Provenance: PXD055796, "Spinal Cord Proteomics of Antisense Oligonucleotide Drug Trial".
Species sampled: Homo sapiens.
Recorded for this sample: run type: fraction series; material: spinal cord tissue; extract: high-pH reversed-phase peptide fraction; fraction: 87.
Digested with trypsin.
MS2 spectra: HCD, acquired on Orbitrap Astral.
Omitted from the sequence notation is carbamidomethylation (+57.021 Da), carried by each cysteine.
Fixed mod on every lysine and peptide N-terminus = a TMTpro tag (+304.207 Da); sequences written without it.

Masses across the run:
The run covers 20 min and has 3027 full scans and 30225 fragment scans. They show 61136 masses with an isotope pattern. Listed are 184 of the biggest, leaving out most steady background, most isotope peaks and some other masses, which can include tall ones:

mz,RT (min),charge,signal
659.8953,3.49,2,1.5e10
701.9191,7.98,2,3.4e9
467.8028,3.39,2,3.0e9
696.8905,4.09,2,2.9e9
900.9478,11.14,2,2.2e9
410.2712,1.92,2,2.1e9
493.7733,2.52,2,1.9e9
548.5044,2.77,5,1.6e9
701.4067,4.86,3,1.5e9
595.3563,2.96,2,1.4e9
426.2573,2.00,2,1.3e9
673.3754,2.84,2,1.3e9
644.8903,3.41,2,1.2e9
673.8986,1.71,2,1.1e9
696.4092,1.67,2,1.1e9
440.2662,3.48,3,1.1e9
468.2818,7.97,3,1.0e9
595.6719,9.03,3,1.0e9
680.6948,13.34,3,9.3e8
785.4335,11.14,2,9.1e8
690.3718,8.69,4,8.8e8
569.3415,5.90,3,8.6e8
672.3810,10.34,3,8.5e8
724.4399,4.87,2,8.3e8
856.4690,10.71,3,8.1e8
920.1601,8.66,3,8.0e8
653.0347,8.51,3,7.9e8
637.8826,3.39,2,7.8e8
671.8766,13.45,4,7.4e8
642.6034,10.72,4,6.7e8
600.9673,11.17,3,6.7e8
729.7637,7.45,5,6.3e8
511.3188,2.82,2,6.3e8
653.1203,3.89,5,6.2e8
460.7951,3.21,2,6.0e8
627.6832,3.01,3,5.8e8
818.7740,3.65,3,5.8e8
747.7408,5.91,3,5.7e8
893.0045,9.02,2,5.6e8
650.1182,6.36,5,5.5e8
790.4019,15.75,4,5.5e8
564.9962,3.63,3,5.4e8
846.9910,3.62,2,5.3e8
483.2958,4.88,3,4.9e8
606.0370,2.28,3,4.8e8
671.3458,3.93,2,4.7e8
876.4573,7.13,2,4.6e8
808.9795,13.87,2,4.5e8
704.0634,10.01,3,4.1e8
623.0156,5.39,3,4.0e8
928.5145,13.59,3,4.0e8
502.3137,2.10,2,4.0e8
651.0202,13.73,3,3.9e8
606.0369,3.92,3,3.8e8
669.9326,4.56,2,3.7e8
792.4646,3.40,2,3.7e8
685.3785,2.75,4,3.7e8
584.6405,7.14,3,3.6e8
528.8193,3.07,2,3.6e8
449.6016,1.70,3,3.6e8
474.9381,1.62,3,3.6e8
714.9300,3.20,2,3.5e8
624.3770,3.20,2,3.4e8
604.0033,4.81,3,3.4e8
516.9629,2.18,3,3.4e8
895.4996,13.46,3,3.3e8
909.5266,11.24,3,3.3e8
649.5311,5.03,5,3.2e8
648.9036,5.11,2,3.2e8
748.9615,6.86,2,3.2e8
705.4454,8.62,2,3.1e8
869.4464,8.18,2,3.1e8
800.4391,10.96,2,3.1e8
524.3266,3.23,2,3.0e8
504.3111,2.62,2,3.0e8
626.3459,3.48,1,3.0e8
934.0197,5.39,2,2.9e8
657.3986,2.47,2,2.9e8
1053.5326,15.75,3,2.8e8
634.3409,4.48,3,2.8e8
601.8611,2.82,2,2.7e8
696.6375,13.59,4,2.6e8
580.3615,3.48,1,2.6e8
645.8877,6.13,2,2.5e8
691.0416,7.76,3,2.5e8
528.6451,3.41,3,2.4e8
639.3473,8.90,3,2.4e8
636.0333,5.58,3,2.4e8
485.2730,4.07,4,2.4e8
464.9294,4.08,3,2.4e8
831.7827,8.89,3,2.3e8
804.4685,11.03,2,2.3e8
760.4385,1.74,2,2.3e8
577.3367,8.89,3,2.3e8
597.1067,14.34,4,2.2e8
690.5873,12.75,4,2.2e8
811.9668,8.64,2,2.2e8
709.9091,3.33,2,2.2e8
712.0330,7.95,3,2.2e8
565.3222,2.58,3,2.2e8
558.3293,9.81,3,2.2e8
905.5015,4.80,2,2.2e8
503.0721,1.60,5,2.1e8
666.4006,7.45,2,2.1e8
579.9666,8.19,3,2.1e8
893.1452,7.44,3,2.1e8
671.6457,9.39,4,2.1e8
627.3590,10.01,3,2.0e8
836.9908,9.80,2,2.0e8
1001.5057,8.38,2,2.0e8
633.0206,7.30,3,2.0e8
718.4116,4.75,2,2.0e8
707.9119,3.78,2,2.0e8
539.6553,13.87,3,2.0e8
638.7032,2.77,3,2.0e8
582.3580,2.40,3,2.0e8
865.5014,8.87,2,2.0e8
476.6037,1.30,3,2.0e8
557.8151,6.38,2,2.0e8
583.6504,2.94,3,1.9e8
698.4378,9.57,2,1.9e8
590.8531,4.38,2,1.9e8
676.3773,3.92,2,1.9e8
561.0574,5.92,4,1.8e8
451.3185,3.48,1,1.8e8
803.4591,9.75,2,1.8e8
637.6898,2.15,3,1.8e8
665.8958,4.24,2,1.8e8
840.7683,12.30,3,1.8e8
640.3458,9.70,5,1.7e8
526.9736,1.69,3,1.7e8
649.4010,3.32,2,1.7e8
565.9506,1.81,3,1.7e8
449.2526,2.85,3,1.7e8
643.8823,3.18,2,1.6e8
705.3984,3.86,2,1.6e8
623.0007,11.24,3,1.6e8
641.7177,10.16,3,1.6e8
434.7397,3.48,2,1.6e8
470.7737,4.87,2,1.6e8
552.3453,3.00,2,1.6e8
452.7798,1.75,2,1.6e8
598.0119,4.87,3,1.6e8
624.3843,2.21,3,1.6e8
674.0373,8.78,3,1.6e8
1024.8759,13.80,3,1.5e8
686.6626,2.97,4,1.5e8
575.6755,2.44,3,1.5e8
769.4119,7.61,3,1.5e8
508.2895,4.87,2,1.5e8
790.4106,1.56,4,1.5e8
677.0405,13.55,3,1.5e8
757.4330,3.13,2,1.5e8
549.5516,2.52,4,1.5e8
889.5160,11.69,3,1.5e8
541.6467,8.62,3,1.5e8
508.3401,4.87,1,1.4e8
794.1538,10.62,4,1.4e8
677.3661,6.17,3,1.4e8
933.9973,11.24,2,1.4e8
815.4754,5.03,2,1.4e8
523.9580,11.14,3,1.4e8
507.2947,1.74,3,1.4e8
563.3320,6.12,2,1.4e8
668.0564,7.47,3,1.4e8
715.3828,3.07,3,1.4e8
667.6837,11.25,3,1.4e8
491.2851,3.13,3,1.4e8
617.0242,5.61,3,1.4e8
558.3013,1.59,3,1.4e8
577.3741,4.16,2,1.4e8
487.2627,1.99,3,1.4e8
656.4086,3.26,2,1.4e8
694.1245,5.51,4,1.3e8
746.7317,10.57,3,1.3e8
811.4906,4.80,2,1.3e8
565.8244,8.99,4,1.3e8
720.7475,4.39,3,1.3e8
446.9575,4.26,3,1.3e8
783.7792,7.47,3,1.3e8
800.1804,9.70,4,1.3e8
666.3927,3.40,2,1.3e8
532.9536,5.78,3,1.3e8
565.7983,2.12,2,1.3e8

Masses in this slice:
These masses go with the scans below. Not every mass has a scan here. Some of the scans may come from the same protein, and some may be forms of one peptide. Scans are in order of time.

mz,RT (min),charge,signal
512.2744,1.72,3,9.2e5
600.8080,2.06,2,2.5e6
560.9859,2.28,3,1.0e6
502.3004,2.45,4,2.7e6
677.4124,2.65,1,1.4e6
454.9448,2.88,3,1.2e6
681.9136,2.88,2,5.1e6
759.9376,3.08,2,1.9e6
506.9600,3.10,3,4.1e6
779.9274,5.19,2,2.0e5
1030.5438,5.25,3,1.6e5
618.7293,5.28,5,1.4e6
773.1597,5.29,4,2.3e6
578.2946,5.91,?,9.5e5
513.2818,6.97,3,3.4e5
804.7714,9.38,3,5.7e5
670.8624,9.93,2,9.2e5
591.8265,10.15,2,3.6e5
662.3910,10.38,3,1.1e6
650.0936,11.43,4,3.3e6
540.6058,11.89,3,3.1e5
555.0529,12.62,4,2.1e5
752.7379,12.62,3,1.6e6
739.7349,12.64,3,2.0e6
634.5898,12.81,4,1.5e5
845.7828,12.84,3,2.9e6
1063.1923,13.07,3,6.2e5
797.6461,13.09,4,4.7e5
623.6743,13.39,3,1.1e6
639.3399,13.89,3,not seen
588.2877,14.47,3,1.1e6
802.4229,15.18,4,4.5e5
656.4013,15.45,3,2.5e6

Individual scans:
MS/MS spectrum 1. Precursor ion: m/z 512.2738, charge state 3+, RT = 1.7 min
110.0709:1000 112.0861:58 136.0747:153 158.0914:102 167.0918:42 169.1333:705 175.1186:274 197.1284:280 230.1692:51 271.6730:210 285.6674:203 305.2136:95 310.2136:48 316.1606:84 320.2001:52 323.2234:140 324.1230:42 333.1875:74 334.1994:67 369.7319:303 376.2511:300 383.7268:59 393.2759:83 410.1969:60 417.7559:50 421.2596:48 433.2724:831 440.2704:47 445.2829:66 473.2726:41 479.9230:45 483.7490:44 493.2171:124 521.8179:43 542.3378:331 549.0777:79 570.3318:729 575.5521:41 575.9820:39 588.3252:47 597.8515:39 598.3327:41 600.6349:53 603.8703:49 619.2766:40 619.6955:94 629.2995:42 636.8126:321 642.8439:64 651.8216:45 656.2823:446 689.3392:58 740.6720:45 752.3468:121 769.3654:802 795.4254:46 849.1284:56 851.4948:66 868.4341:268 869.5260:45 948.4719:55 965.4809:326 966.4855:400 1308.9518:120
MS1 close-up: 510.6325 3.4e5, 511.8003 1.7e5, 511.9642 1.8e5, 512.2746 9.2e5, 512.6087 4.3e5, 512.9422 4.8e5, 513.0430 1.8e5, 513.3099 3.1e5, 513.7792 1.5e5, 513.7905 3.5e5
Putative IDs:
1) AGHPVLYCSAR [99%]
From: Sialidase-3 (NEU3, Q9UQ49)
Assigned peaks: 110.0709 immonium H, 112.0861 immonium R-NH3, 136.0747 immonium Y, 158.0914 y1-NH3, 169.1333 internal-PV-CO, 175.1186 y1, 197.1284 internal-PV, 285.6674 b3^2, 305.2136 intact tag, 310.2136 internal-PVL, 316.1606 y3-NH3, 333.1875 y3, 334.1994 b4^2, 376.2511 b1, 383.7268 b5^2, 433.2724 b2, 440.2704 b6^2, 473.2726 internal-PVLY, 493.2171 y4, 542.3378 a3, 570.3318 b3, 656.2823 y5, 752.3468 y6-NH3, 769.3654 y6, 868.4341 y7, 965.4809 y8

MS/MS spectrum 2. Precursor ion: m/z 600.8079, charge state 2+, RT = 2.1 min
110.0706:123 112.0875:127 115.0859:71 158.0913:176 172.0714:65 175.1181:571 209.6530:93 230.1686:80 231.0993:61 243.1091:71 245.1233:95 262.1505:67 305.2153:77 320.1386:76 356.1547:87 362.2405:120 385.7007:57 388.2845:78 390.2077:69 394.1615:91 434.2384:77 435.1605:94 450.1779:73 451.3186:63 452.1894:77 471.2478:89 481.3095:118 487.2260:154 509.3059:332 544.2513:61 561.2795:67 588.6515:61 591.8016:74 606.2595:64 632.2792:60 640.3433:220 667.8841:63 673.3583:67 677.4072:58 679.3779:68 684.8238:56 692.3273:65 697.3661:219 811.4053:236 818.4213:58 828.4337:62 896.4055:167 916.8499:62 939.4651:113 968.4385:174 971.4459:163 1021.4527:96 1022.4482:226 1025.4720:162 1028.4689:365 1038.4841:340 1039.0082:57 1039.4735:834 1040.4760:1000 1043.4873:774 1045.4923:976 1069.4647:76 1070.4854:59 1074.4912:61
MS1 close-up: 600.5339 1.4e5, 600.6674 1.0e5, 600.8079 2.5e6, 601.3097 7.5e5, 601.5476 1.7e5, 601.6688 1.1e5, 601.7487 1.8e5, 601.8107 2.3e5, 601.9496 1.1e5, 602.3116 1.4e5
Putative IDs:
1) GFMGNQSR [99%]
From: DnaJ homolog subfamily A member 2 (DNAJA2, O60884)
Assigned peaks: 112.0875 immonium R-NH3, 158.0913 y1-NH3, 175.1181 y1, 245.1233 y2-NH3, 262.1505 y2, 305.2153 intact tag, 362.2405 b1, 390.2077 y3, 450.1779 internal-FMGN, 481.3095 a2, 487.2260 y4-NH3, 509.3059 b2, 544.2513 y5-NH3, 561.2795 y5, 591.8016 precursor-H2O^2, 640.3433 b3, 692.3273 y6, 697.3661 b4, 811.4053 b5, 939.4651 b6

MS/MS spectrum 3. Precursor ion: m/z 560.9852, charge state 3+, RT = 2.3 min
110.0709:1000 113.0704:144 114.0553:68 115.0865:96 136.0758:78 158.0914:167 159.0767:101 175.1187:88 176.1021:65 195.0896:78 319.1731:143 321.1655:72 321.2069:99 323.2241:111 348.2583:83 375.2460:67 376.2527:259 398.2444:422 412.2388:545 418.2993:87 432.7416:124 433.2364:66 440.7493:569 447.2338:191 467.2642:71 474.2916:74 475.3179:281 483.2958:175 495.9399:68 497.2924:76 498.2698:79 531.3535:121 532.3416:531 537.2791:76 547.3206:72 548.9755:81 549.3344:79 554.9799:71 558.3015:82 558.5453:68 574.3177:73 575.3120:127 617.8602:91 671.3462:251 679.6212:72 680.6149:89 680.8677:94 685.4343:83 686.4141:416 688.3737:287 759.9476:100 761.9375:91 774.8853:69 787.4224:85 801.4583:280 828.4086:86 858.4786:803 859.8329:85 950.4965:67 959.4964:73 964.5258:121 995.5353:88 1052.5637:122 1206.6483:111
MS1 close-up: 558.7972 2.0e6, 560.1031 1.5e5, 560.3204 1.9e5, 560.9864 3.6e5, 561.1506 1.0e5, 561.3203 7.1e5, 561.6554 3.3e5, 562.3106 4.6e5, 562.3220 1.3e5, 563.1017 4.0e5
Putative IDs:
1) AVGPGHGIQLQSGR [99%]
From: Sialidase-3 (NEU3, Q9UQ49)
Assigned peaks: 110.0709 immonium H, 158.0914 y1-NH3, 175.1187 y1, 195.0896 internal-GH, 319.1731 y3, 348.2583 a1, 376.2527 b1, 412.2388 b6^2, 440.7493 b7^2, 447.2338 y4, 475.3179 b2, 483.2958 internal-IQLQ, 497.2924 b8^2, 498.2698 y9^2, 532.3416 b3, 554.9799 precursor-H2O^3, 575.3120 y11^2, 617.8602 b10^2, 671.3462 y6-NH3, 686.4141 b5, 688.3737 y6, 801.4583 y7, 858.4786 y8, 995.5353 y9, 1052.5637 y10, 1206.6483 y12

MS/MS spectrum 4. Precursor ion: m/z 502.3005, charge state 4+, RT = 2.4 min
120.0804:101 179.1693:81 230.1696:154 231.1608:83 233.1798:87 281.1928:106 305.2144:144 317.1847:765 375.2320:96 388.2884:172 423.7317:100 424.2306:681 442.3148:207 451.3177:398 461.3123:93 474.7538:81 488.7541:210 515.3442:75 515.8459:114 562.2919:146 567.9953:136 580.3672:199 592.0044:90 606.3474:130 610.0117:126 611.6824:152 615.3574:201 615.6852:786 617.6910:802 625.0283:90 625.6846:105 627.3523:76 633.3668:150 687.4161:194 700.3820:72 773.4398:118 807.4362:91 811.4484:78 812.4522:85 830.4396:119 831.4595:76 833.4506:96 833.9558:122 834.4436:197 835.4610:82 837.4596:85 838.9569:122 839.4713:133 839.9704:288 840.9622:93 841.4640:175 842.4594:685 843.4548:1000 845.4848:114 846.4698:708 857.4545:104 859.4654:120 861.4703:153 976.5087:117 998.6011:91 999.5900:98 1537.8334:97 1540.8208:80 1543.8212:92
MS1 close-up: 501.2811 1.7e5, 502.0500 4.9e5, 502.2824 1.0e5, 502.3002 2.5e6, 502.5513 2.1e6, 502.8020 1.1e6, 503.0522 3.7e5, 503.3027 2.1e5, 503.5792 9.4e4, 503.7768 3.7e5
Putative IDs:
1) RGDVDEFKK [99%]
From: Protein FAM118B (FAM118B, Q9BPY3)
Assigned peaks: 120.0804 immonium F, 231.1608 b1^2, 305.2144 intact tag, 317.1847 b3^2, 424.2306 b5^2, 442.3148 y2^2, 451.3177 y1, 461.3123 b1, 488.7541 b6^2, 515.8459 y3^2, 562.2919 b7^2, 580.3672 y4^2, 615.3574 b3-H2O, 633.3668 b3, 687.4161 y6^2, 773.4398 y8^2, 830.4396 b5-NH3, 976.5087 b6, 1537.8334 b8-H2O

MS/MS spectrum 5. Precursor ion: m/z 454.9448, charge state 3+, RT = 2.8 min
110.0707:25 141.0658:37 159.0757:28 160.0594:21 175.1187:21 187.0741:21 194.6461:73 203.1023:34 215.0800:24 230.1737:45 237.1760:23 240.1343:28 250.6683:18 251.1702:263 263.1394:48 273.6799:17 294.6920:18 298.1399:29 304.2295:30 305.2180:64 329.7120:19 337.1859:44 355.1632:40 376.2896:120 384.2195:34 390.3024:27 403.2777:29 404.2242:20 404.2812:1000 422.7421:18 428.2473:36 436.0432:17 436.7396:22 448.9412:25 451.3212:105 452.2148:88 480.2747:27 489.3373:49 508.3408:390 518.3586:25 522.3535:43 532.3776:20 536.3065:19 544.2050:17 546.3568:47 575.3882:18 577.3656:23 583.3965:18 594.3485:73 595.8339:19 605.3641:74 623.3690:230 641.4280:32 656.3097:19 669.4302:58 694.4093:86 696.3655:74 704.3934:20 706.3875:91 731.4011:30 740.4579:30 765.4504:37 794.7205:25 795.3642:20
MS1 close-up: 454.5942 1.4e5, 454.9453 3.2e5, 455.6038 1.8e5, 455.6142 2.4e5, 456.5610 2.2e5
Putative IDs:
1) VPPAADGK [99%]
From: Cell cycle exit and neuronal differentiation protein 1 (CEND1, Q8N111)
Assigned peaks: 240.1343 internal-PAA, 337.1859 internal-PPAA, 355.1632 internal-PAAD, 376.2896 a1, 404.2812 b1, 422.7421 y6-H2O^2, 448.9412 precursor-H2O^3, 451.3212 y1, 452.2148 internal-PPAAD, 480.2747 y7^2, 508.3408 y2, 605.3641 y3-H2O, 623.3690 y3, 641.4280 a4, 669.4302 b4, 694.4093 y4, 740.4579 b5, 765.4504 y5

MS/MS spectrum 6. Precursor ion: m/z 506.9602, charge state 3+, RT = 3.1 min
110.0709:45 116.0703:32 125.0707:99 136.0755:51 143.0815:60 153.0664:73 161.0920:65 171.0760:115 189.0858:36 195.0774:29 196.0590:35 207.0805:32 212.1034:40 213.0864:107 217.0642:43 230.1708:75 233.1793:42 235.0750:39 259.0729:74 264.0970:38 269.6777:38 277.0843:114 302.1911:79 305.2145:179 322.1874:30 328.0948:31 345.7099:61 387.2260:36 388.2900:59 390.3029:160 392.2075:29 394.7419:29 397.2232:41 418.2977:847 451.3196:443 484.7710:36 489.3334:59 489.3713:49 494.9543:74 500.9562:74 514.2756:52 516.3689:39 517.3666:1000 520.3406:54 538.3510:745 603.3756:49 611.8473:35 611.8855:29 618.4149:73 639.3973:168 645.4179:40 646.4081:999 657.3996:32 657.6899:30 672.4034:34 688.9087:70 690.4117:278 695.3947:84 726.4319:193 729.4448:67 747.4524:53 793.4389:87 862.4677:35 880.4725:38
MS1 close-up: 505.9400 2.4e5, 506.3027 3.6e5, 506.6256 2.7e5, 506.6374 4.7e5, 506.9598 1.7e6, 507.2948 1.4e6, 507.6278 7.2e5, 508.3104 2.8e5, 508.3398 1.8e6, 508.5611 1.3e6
Putative IDs:
1) IVEM[Oxidation]STSK [99%]
From: Eukaryotic translation initiation factor 5A-1 (EIF5A, P63241) (or a close relative)
Assigned peaks: 161.0920 internal-ST-CO, 171.0760 internal-ST-H2O, 189.0858 internal-ST, 207.0805 internal-M[Oxidation]S-CO, 217.0642 internal-M[Oxidation]S-H2O, 235.0750 internal-M[Oxidation]S, 259.0729 internal-EM[Oxidation]-H2O, 269.6777 y2^2, 277.0843 internal-EM[Oxidation], 305.2145 intact tag, 390.3029 a1, 418.2977 b1, 451.3196 y1, 489.3713 a2, 500.9562 precursor-H2O^3, 517.3666 b2, 520.3406 y2-H2O, 538.3510 y2, 618.4149 a3, 639.3973 y3, 646.4081 b3, 726.4319 y4, 729.4448 b4-CH4SO, 793.4389 b4, 862.4677 b5-H2O, 880.4725 b5

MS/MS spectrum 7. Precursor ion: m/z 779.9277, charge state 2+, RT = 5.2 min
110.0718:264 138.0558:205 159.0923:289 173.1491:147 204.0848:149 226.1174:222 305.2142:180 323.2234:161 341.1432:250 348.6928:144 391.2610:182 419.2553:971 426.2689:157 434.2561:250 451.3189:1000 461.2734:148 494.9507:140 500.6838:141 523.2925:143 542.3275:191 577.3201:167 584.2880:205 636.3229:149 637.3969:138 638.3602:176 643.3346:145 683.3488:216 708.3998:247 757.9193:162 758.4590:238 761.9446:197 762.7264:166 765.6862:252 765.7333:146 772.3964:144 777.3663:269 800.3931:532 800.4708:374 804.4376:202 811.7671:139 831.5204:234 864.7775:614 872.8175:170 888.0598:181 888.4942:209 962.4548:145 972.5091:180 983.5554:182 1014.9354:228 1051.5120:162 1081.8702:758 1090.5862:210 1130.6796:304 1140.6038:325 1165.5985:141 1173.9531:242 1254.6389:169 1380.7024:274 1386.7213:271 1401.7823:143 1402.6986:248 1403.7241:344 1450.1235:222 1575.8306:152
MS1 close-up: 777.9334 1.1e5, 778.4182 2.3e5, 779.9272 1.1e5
Putative IDs:
1) NPAGDYWK [95%]
From: Tectonin beta-propeller repeat-containing protein 2 (TECPR2, O15040)
Assigned peaks: 159.0923 immonium W, 226.1174 internal-PAG, 305.2142 intact tag, 341.1432 internal-PAGD, 391.2610 a1, 419.2553 b1, 451.3189 y1, 637.3969 y2, 800.4708 y3, 972.5091 y5, 1140.6038 y7

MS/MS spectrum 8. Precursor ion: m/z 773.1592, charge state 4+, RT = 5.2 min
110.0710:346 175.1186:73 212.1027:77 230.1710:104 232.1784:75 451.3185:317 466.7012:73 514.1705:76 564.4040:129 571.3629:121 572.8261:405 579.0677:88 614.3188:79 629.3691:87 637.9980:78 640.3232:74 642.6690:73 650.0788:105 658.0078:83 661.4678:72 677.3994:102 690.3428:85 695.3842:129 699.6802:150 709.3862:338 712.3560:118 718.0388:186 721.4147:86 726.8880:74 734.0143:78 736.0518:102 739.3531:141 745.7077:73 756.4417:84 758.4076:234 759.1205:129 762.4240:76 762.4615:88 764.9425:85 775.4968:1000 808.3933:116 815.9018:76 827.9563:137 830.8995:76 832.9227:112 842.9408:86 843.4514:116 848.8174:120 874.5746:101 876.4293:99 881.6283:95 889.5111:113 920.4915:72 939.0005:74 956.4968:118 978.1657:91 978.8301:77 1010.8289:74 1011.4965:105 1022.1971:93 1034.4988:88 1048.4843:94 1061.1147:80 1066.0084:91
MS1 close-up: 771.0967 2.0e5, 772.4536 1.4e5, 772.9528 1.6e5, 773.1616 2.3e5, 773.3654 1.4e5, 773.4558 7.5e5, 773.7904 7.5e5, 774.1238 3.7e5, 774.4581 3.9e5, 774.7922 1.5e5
Putative IDs:
1) KYEDICPSTHNM[Oxidation]DVPNIK [90%]
From: Eukaryotic translation initiation factor 5A-1 (EIF5A, P63241) (or a close relative)
Assigned peaks: 110.0710 immonium H, 451.3185 y1, 514.1705 internal-HNM[Oxidation]D, 564.4040 y2, 572.8261 b4^2, 629.3691 b5^2, 709.3862 b6^2, 739.3531 b13^3, 775.4968 y4, 842.9408 b9-H2O^2, 874.5746 y5, 920.4915 b10^2

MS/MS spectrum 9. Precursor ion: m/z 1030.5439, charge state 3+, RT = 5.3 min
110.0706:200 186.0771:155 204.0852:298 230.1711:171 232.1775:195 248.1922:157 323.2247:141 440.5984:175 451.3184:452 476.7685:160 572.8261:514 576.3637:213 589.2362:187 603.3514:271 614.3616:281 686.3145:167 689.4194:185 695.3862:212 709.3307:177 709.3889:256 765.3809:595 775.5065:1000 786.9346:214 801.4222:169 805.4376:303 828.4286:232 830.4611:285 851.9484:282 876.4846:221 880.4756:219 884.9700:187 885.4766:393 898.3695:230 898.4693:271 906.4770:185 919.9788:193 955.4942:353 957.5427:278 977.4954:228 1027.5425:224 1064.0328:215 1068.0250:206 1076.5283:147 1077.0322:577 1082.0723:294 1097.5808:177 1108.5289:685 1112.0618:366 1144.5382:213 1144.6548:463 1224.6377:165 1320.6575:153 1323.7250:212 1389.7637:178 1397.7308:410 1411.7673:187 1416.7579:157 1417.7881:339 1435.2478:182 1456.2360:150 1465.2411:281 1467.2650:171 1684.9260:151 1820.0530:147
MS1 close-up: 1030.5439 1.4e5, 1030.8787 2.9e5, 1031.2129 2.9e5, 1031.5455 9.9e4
The same neutral mass as scan 8, in a different charge state and at about the same time. Recurring here: scan 8's b4^2, b6^2, y1 and y4.
Putative IDs:
1) KYEDICPSTHNM[Oxidation]DVPNIK [90%]
From: Eukaryotic translation initiation factor 5A-1 (EIF5A, P63241) (or a close relative)
Assigned peaks: 110.0706 immonium H, 451.3184 y1, 572.8261 b4^2, 709.3889 b6^2, 775.5065 y4, 801.4222 b8^2, 828.4286 y12-NH3^2, 851.9484 b9^2, 977.4954 b11^2, 1108.5289 b13^2, 1144.6548 b4, 1323.7250 y9-CH4SO, 1389.7637 a6, 1417.7881 b6

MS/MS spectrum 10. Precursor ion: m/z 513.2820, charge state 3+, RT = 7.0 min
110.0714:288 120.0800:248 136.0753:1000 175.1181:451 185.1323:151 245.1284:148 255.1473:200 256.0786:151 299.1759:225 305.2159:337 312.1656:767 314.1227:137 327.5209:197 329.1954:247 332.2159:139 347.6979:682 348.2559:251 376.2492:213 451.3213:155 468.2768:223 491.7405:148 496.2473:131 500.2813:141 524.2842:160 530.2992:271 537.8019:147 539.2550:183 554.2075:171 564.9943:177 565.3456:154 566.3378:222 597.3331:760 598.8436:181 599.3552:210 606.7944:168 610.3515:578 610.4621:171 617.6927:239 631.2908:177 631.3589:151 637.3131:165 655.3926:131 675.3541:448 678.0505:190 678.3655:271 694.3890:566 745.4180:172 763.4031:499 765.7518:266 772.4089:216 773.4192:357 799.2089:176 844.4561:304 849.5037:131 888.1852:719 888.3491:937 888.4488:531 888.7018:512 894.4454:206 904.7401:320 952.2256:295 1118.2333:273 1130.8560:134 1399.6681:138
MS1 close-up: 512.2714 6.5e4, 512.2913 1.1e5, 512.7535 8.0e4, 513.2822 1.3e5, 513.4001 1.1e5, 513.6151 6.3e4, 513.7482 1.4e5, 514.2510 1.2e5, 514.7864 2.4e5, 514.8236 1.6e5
Putative IDs:
1) FGTYAPPEVPR [99%]
From: Aldo-keto reductase family 1 member C3 (AKR1C3, P42330) (or a close relative)
Assigned peaks: 120.0800 immonium F, 136.0753 immonium Y, 175.1181 y1, 255.1473 y2-NH3, 299.1759 y5^2, 305.2159 intact tag, 347.6979 y6^2, 500.2813 y4, 597.3331 y5, 610.3515 b3, 694.3890 y6, 745.4180 a4, 773.4192 b4, 844.4561 b5

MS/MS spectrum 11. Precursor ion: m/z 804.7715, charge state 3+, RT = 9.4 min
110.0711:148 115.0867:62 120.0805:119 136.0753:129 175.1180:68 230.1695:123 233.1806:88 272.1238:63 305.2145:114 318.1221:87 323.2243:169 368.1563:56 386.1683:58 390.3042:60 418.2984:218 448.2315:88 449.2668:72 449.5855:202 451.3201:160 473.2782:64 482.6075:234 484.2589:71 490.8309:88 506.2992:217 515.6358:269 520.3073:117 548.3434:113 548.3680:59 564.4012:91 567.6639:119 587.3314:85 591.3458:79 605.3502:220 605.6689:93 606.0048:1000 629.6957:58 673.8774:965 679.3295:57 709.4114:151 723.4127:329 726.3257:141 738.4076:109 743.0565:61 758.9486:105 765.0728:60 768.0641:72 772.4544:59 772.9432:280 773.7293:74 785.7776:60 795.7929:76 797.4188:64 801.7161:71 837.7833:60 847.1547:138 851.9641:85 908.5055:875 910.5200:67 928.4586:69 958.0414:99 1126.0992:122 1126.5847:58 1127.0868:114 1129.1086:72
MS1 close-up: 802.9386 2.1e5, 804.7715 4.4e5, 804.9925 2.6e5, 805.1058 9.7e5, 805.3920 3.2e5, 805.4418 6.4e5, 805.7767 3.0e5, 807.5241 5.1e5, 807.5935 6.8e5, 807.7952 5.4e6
Putative IDs:
1) SGAAFYATEDDRFILK [90%]
From: 1-phosphatidylinositol 3-phosphate 5-kinase (PIKFYVE, Q9Y2I7)
Assigned peaks: 120.0805 immonium F, 136.0753 immonium Y, 305.2145 intact tag, 449.2668 b2, 451.3201 y1, 490.8309 y5^2, 520.3073 b3, 548.3434 y6^2, 564.4012 y2, 591.3458 b4, 738.4076 b5

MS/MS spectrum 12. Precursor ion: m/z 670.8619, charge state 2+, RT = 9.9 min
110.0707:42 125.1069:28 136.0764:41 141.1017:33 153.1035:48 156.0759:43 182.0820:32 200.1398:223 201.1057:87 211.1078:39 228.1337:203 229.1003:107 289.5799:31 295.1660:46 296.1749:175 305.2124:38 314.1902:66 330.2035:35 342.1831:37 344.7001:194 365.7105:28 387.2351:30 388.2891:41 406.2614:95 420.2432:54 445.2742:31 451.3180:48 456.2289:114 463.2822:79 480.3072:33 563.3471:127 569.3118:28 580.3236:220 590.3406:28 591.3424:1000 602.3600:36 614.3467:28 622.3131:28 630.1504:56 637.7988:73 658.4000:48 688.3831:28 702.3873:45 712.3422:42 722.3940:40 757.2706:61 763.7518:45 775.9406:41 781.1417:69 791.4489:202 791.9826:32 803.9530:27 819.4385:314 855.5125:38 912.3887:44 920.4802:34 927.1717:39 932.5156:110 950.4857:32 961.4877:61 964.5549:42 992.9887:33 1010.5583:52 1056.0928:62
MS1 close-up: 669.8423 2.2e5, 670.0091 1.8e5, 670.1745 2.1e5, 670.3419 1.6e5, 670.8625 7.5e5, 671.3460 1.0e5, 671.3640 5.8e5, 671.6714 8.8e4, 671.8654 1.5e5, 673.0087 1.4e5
Putative IDs:
1) TGQPMINLY [99%]
From: RNA-binding protein FUS (FUS, P35637)
Assigned peaks: 136.0764 immonium Y, 182.0820 y1, 295.1660 y2, 305.2124 intact tag, 342.1831 internal-PMI, 406.2614 b1, 445.2742 b2-H2O, 456.2289 internal-PMIN, 463.2822 b2, 563.3471 a3, 569.3118 internal-PMINL, 591.3424 b3, 688.3831 b4, 819.4385 b5, 932.5156 b6

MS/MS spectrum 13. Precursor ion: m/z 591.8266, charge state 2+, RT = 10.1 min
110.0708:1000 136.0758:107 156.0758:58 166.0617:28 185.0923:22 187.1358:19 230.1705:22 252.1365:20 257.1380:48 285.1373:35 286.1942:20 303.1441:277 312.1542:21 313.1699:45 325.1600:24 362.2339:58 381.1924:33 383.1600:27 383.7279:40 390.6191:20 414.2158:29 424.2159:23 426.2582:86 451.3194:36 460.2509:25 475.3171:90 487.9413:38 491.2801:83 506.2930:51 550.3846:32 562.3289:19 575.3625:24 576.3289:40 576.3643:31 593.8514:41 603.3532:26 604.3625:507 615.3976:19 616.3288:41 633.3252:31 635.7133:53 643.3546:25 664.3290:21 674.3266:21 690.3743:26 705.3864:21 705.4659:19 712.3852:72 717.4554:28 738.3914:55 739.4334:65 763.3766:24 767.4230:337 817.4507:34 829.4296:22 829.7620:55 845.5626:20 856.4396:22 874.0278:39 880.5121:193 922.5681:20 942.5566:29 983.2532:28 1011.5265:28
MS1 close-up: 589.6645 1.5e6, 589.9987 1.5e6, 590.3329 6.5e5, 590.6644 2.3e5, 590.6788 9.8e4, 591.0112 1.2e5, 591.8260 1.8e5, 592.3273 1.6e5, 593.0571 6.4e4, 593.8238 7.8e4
Putative IDs:
1) GLEYLHF [80%]
From: Serine/threonine-protein kinase 3 (STK3, Q13188) (or a close relative), if the peptide is right
Assigned peaks: 110.0708 immonium H, 136.0758 immonium Y, 303.1441 y2, 362.2339 b1, 475.3171 b2, 576.3643 a3, 604.3625 b3, 739.4334 a4, 767.4230 b4, 880.5121 b5

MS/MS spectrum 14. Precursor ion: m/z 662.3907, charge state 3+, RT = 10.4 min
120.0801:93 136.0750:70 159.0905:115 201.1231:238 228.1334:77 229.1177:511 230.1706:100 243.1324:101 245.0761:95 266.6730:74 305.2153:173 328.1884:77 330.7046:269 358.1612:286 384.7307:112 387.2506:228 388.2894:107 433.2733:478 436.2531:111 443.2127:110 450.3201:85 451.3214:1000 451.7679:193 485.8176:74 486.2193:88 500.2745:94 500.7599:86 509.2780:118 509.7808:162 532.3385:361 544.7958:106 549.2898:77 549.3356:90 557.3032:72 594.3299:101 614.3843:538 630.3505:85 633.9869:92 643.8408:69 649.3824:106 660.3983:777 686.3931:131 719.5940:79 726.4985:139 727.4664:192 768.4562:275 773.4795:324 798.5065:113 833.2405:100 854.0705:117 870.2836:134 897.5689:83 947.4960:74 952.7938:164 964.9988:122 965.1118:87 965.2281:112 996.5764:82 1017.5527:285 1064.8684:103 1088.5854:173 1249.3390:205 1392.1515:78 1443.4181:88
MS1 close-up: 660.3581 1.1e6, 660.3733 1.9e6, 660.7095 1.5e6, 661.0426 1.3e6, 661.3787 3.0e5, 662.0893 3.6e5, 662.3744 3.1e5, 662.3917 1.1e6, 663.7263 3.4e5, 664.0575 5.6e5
Putative IDs:
1) QVQLEDAVALYK [99%]
From: Ras-related protein Rab-20 (RAB20, Q9NX57)
Assigned peaks: 136.0750 immonium Y, 305.2153 intact tag, 358.1612 internal-LED, 433.2733 b1, 451.3214 y1, 486.2193 internal-QLED, 532.3385 b2, 614.3843 y2, 660.3983 b3, 727.4664 y3, 773.4795 b4, 798.5065 y4, 897.5689 y5, 1017.5527 b6, 1088.5854 b7

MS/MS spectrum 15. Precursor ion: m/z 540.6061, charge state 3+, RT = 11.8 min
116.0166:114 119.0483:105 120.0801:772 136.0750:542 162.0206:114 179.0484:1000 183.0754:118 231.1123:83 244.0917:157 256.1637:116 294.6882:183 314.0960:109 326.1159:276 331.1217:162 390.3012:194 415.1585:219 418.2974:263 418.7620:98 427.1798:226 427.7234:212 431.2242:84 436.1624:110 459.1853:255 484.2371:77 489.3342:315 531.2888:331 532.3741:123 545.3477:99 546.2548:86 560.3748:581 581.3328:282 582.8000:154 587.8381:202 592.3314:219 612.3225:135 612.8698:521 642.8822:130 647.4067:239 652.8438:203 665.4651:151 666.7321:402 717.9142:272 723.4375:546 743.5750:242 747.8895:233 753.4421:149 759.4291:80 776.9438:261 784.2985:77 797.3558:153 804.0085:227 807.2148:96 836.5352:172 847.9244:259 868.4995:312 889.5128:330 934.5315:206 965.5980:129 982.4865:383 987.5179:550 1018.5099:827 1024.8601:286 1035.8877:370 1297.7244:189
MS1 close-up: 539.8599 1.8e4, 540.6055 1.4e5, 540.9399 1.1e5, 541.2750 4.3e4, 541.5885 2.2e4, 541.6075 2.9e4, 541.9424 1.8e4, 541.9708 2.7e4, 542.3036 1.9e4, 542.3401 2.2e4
Putative IDs:
1) IAAYLQSDQFC [99%]
From: Glutathione S-transferase Mu 3 (GSTM3, P21266)
Assigned peaks: 120.0801 immonium F, 136.0750 immonium Y, 179.0484 y1, 326.1159 y2, 390.3012 a1, 418.2974 b1, 436.1624 y3-H2O, 459.1853 internal-QSDQ, 489.3342 b2, 532.3741 a3, 560.3748 b3, 723.4375 b4, 784.2985 y6, 836.5352 b5

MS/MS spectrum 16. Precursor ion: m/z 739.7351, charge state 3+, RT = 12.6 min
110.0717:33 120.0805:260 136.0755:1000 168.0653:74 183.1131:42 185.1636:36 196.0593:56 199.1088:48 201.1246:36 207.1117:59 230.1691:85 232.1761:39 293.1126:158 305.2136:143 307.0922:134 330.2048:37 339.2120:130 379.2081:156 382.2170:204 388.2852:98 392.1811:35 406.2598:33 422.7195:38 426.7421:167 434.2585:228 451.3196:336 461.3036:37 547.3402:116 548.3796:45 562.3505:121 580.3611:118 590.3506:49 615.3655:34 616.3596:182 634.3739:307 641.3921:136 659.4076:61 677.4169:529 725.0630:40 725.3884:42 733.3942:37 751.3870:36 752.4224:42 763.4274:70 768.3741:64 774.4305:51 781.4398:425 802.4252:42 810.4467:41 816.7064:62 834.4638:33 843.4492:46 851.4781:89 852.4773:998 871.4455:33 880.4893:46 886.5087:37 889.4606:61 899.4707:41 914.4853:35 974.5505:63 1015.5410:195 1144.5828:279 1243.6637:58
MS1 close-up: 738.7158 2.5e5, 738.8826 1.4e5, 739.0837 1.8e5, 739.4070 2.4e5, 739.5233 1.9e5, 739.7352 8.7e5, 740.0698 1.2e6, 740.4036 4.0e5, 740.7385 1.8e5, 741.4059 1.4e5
Putative IDs:
1) EISFAYEVLSN[Ammonia-loss]PEK [75%]
From: DnaJ homolog subfamily A member 2 (DNAJA2, O60884), if the peptide is right
Assigned peaks: 120.0805 immonium F, 136.0755 immonium Y, 183.1131 internal-IS-H2O, 201.1246 internal-IS, 293.1126 internal-YE, 305.2136 intact tag, 330.2048 y3-H2O^2, 339.2120 y3^2, 379.2081 y4-NH3^2, 392.1811 internal-YEV, 406.2598 a1, 422.7195 y5-NH3^2, 434.2585 b1, 451.3196 y1, 547.3402 b2, 562.3505 y2-H2O, 580.3611 y2, 616.3596 b3-H2O, 634.3739 b3, 659.4076 y3-H2O, 677.4169 y3, 763.4274 b4-H2O, 774.4305 y4, 781.4398 b4, 834.4638 b5-H2O, 843.4492 y5-H2O, 852.4773 b5, 974.5505 y6, 1015.5410 b6, 1144.5828 b7, 1243.6637 b8

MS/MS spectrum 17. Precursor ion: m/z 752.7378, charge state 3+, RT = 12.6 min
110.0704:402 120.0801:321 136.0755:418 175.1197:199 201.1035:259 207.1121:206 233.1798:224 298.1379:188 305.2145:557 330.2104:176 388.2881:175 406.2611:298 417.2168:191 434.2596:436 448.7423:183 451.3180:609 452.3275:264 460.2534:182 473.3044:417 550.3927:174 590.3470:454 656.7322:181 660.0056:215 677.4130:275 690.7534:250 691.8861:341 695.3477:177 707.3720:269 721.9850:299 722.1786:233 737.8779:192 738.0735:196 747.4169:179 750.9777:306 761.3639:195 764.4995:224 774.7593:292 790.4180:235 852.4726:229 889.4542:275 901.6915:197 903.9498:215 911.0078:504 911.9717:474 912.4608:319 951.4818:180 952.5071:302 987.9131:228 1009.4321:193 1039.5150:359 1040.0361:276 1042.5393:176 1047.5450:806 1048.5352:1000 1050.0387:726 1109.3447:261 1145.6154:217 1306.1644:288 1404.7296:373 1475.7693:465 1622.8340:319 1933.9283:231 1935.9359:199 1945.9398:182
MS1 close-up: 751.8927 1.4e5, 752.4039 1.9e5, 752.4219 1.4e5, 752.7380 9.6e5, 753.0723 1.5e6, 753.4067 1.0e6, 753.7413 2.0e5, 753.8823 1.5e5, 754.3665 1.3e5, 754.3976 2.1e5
Putative IDs: no reliable match

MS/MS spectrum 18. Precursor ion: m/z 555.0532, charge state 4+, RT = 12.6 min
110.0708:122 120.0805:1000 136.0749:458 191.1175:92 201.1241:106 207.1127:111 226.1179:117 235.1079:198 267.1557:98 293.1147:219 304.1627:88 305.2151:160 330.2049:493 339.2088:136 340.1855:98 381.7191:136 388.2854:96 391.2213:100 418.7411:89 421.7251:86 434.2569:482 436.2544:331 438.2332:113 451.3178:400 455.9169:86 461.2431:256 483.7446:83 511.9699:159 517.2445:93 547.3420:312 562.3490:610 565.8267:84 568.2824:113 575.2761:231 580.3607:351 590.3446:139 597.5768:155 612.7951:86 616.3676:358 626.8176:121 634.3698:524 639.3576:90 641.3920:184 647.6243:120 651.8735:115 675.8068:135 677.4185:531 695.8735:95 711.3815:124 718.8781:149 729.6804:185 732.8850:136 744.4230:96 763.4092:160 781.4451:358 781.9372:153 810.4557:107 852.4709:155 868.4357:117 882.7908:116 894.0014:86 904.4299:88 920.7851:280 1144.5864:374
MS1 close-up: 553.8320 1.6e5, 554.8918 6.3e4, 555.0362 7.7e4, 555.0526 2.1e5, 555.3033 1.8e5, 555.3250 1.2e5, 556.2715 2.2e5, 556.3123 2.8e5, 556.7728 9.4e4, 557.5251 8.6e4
Putative IDs:
1) EISFAYEVLSN[Ammonia-loss]PEK [70%]
From: DnaJ homolog subfamily A member 2 (DNAJA2, O60884), if the peptide is right
Assigned peaks: 120.0805 immonium F, 136.0749 immonium Y, 201.1241 internal-IS, 207.1127 internal-SF-CO, 235.1079 internal-SF, 293.1147 internal-YE, 305.2151 intact tag, 330.2049 y3-H2O^2, 339.2088 y3^2, 434.2569 b1, 451.3178 y1, 547.3420 b2, 562.3490 y2-H2O, 580.3607 y2, 616.3676 b3-H2O, 634.3698 b3, 677.4185 y3, 718.8781 y10^2, 781.4451 b4, 852.4709 b5, 1144.5864 b7

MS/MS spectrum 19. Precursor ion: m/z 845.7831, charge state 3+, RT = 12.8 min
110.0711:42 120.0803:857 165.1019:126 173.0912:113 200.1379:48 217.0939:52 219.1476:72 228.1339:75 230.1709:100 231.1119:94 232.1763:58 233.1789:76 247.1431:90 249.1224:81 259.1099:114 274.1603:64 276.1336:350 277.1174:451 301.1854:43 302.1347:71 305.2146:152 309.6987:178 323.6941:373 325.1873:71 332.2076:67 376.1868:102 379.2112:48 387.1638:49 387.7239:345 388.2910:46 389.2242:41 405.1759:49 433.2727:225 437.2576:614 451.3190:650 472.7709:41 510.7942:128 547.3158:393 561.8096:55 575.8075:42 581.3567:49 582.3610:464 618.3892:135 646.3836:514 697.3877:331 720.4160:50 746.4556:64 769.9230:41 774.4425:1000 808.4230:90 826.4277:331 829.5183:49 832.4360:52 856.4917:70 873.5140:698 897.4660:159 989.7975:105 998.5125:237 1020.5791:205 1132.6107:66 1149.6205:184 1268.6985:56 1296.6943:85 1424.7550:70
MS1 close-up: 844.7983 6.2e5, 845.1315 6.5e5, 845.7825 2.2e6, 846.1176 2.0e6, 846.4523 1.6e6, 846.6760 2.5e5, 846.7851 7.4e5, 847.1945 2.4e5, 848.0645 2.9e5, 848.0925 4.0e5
Putative IDs:
1) QNVQVFEFQLTAEDMK [99%]
From: Aldo-keto reductase family 1 member C3 (AKR1C3, P42330)
Assigned peaks: 120.0803 immonium F, 173.0912 internal-TA, 200.1379 internal-VQ-CO, 219.1476 internal-VF-CO, 228.1339 internal-VQ, 247.1431 internal-VF, 249.1224 internal-FE-CO, 259.1099 internal-FE-H2O, 276.1336 internal-FQ, 277.1174 internal-FE, 302.1347 internal-TAE, 305.2146 intact tag, 376.1868 internal-VFE, 387.1638 internal-EFQ-H2O, 405.1759 internal-EFQ, 433.2727 b1, 451.3190 y1, 547.3158 b2, 582.3610 y2, 618.3892 a3, 646.3836 b3, 697.3877 y3, 774.4425 b4, 808.4230 y4-H2O, 826.4277 y4, 856.4917 b5-NH3, 873.5140 b5, 897.4660 y5, 998.5125 y6, 1020.5791 b6, 1149.6205 b7, 1268.6985 a8, 1296.6943 b8, 1424.7550 b9

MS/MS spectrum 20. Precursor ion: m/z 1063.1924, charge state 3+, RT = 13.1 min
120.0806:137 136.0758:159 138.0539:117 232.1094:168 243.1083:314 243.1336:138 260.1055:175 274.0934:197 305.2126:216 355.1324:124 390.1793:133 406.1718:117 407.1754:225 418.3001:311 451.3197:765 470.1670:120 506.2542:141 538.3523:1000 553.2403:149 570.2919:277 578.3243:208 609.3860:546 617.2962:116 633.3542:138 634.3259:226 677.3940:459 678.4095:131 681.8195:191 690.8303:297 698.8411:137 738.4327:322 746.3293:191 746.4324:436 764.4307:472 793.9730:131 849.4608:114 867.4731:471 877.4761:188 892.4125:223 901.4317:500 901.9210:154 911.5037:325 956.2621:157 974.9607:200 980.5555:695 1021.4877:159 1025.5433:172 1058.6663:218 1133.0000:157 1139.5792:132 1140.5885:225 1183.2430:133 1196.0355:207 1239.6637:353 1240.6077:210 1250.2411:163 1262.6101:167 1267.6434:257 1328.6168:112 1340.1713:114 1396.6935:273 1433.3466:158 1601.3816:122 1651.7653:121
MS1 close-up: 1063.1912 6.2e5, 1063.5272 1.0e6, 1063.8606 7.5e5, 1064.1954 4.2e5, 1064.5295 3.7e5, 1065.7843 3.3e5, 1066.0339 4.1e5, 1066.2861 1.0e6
Putative IDs:
1) LCVSFNNQEYNQFCVIEEASK [99%]
From: Trafficking protein particle complex subunit 11 (TRAPPC11, Q7Z392)
Assigned peaks: 120.0806 immonium F, 136.0758 immonium Y, 232.1094 internal-CV-CO, 243.1083 internal-NQ, 243.1336 internal-IE, 260.1055 internal-CV, 305.2126 intact tag, 390.1793 internal-NQF, 406.1718 internal-YNQ, 407.1754 internal-FCV, 418.3001 b1, 451.3197 y1, 538.3523 y2, 553.2403 internal-YNQF, 578.3243 b2, 609.3860 y3, 677.3940 b3, 738.4327 y4, 746.4324 b4-H2O, 764.4307 b4, 849.4608 y5-H2O, 867.4731 y5, 911.5037 b5, 980.5555 y6, 1025.5433 b6, 1139.5792 b7, 1239.6637 y8, 1267.6434 b8, 1396.6935 b9

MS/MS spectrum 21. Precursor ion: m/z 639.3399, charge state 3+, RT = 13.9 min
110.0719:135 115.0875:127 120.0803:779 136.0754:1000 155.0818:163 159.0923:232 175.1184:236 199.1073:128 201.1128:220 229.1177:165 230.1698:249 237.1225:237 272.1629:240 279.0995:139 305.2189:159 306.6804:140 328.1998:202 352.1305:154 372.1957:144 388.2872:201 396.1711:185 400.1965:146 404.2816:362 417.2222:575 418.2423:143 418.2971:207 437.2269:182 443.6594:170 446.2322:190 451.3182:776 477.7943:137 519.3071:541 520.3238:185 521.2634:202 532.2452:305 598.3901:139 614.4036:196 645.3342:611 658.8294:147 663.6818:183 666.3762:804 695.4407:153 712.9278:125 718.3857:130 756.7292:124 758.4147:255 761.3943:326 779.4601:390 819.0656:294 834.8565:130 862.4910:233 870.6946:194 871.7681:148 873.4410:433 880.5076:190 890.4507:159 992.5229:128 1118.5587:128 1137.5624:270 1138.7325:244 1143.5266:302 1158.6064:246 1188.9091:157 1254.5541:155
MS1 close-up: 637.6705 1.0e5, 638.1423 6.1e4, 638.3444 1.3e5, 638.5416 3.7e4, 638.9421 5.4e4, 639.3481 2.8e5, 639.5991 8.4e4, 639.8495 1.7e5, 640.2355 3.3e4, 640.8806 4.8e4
Putative IDs:
1) VDFLTYDILDQNR [99%]
From: Glutathione S-transferase Mu 3 (GSTM3, P21266)
Assigned peaks: 120.0803 immonium F, 136.0754 immonium Y, 175.1184 y1, 229.1177 internal-DI, 279.0995 internal-YD, 400.1965 y3-NH3, 404.2816 b1, 417.2222 y3, 437.2269 y7^2, 519.3071 b2, 532.2452 y4, 645.3342 y5, 666.3762 b3, 758.4147 y6, 779.4601 b4, 862.4910 b5-H2O, 873.4410 y7, 880.5076 b5, 1137.5624 y9, 1158.6064 b7

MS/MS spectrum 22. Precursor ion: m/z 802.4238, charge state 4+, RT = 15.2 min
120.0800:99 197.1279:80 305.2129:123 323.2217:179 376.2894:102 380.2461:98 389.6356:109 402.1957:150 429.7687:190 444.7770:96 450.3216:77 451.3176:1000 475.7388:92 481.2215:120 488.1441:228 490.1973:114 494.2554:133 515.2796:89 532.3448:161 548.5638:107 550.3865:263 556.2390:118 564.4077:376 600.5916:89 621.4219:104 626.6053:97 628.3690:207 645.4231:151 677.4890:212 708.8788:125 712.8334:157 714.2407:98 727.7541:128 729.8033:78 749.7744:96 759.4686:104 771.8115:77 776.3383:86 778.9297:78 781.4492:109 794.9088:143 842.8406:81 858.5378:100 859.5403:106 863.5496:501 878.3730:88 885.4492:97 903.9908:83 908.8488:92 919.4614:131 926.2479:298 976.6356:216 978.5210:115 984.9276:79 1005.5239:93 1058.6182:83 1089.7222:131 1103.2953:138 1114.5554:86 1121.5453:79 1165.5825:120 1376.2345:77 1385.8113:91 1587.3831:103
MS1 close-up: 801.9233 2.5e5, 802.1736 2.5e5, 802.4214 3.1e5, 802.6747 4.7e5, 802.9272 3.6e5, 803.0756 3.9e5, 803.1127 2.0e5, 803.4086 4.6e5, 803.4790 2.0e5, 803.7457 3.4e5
Putative IDs:
1) NLINVLMNESPDPEPDCDILAVK selected as M+2 [85%]
From: Trafficking protein particle complex subunit 11 (TRAPPC11, Q7Z392)
Assigned peaks: 305.2129 intact tag, 451.3176 y1, 488.1441 internal-PDCD, 532.3448 b2, 550.3865 y2, 621.4219 y3, 645.4231 b3, 714.2407 internal-PEPDCD, 759.4686 b4, 858.5378 b5, 859.5403 b5 13C

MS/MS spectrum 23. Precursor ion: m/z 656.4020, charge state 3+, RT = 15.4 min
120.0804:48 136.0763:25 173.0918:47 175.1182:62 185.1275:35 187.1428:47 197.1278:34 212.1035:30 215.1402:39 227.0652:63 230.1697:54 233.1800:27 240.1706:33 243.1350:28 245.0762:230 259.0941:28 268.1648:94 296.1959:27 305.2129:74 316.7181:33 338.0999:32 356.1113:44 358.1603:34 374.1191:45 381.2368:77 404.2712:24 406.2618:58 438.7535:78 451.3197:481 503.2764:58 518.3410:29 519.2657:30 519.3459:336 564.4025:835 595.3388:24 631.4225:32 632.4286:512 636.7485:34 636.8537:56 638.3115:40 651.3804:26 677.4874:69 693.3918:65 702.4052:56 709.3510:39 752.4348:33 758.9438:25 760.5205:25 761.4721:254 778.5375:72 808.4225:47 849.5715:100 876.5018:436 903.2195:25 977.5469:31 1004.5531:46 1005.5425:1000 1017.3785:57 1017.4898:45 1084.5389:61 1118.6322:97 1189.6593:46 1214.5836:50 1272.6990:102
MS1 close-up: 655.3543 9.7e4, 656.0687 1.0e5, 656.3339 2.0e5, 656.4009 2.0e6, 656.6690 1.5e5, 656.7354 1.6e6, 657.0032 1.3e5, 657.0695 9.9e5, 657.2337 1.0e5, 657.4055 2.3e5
Putative IDs:
1) TLIEDEIATILK [99%]
From: Serine/threonine-protein kinase 3 (STK3, Q13188)
Assigned peaks: 173.0918 internal-AT, 185.1275 internal-IA, 187.1428 internal-TI-CO, 197.1278 internal-TI-H2O, 215.1402 internal-TI, 227.0652 internal-ED-H2O, 243.1350 internal-IE, 245.0762 internal-ED, 305.2129 intact tag, 356.1113 internal-EDE-H2O, 358.1603 internal-IED, 374.1191 internal-EDE, 406.2618 b1, 451.3197 y1, 519.3459 b2, 564.4025 y2, 632.4286 b3, 677.4874 y3, 760.5205 y4-H2O, 761.4721 b4, 778.5375 y4, 849.5715 y5, 876.5018 b5, 977.5469 a6, 1005.5425 b6, 1118.6322 b7, 1189.6593 b8, 1272.6990 b9-H2O

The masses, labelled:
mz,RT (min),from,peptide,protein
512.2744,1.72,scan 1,AGHPVLYCSAR,NEU3
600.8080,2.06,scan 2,GFMGNQSR,DNAJA2
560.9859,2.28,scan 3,AVGPGHGIQLQSGR,NEU3
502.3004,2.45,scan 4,RGDVDEFKK,FAM118B
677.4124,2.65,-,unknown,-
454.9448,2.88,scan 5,VPPAADGK,CEND1
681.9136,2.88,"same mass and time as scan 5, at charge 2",VPPAADGK,CEND1
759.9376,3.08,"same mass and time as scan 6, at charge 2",IVEM[Oxidation]STSK,EIF5A (or a close relative)
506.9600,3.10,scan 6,IVEM[Oxidation]STSK,EIF5A (or a close relative)
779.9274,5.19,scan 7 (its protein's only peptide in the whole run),NPAGDYWK,TECPR2 (rests on one peptide)
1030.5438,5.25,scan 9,KYEDICPSTHNM[Oxidation]DVPNIK,EIF5A (or a close relative)
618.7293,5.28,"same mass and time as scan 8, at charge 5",KYEDICPSTHNM[Oxidation]DVPNIK,EIF5A (or a close relative)
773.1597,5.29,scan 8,KYEDICPSTHNM[Oxidation]DVPNIK,EIF5A (or a close relative)
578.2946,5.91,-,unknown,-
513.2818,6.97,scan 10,FGTYAPPEVPR,AKR1C3 (or a close relative)
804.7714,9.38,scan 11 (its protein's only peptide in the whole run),SGAAFYATEDDRFILK,PIKFYVE (rests on one peptide)
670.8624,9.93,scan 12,TGQPMINLY,FUS
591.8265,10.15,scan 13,GLEYLHF (uncertain),"STK3 (or a close relative), if the peptide is right"
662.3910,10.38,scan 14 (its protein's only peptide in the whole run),QVQLEDAVALYK,RAB20 (rests on one peptide)
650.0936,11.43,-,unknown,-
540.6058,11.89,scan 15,IAAYLQSDQFC,GSTM3
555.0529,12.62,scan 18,EISFAYEVLSN[Ammonia-loss]PEK (uncertain),"DNAJA2, if the peptide is right"
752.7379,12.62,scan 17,unknown,-
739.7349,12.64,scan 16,EISFAYEVLSN[Ammonia-loss]PEK (uncertain),"DNAJA2, if the peptide is right"
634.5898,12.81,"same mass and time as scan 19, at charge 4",QNVQVFEFQLTAEDMK,AKR1C3
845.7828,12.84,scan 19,QNVQVFEFQLTAEDMK,AKR1C3
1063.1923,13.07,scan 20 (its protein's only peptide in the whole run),LCVSFNNQEYNQFCVIEEASK,TRAPPC11 (rests on one peptide)
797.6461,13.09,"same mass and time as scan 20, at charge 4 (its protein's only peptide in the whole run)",LCVSFNNQEYNQFCVIEEASK,TRAPPC11 (rests on one peptide)
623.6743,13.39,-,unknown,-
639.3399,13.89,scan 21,VDFLTYDILDQNR,GSTM3
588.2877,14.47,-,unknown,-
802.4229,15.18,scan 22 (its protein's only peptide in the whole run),NLINVLMNESPDPEPDCDILAVK selected as M+2,TRAPPC11 (rests on one peptide)
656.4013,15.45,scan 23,TLIEDEIATILK,STK3

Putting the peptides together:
- Scans 1 and 3: 2 peptides of Sialidase-3 (NEU3, Q9UQ49). These scans cover residues 160-173 and 235-245 of its 428 residues.
- Scans 6, 8 and 9: 2 peptides of Eukaryotic translation initiation factor 5A-1 (EIF5A, P63241). These scans cover residues 40-47 and 68-85 of its 154 residues. Each could also come from a close relative.
- Scans 10 and 19: 2 peptides of Aldo-keto reductase family 1 member C3 (AKR1C3, P42330). These scans cover residues 21-31 and 279-294 of its 323 residues. 1 of the peptides could also come from a close relative.
- Scans 15 and 21: 2 peptides of Glutathione S-transferase Mu 3 (GSTM3, P21266). These scans cover residues 160-172 and 198-208 of its 225 residues.
- Scans 20 and 22: 2 peptides of Trafficking protein particle complex subunit 11 (TRAPPC11, Q7Z392). These scans cover residues 537-559 and 624-644 of its 1133 residues.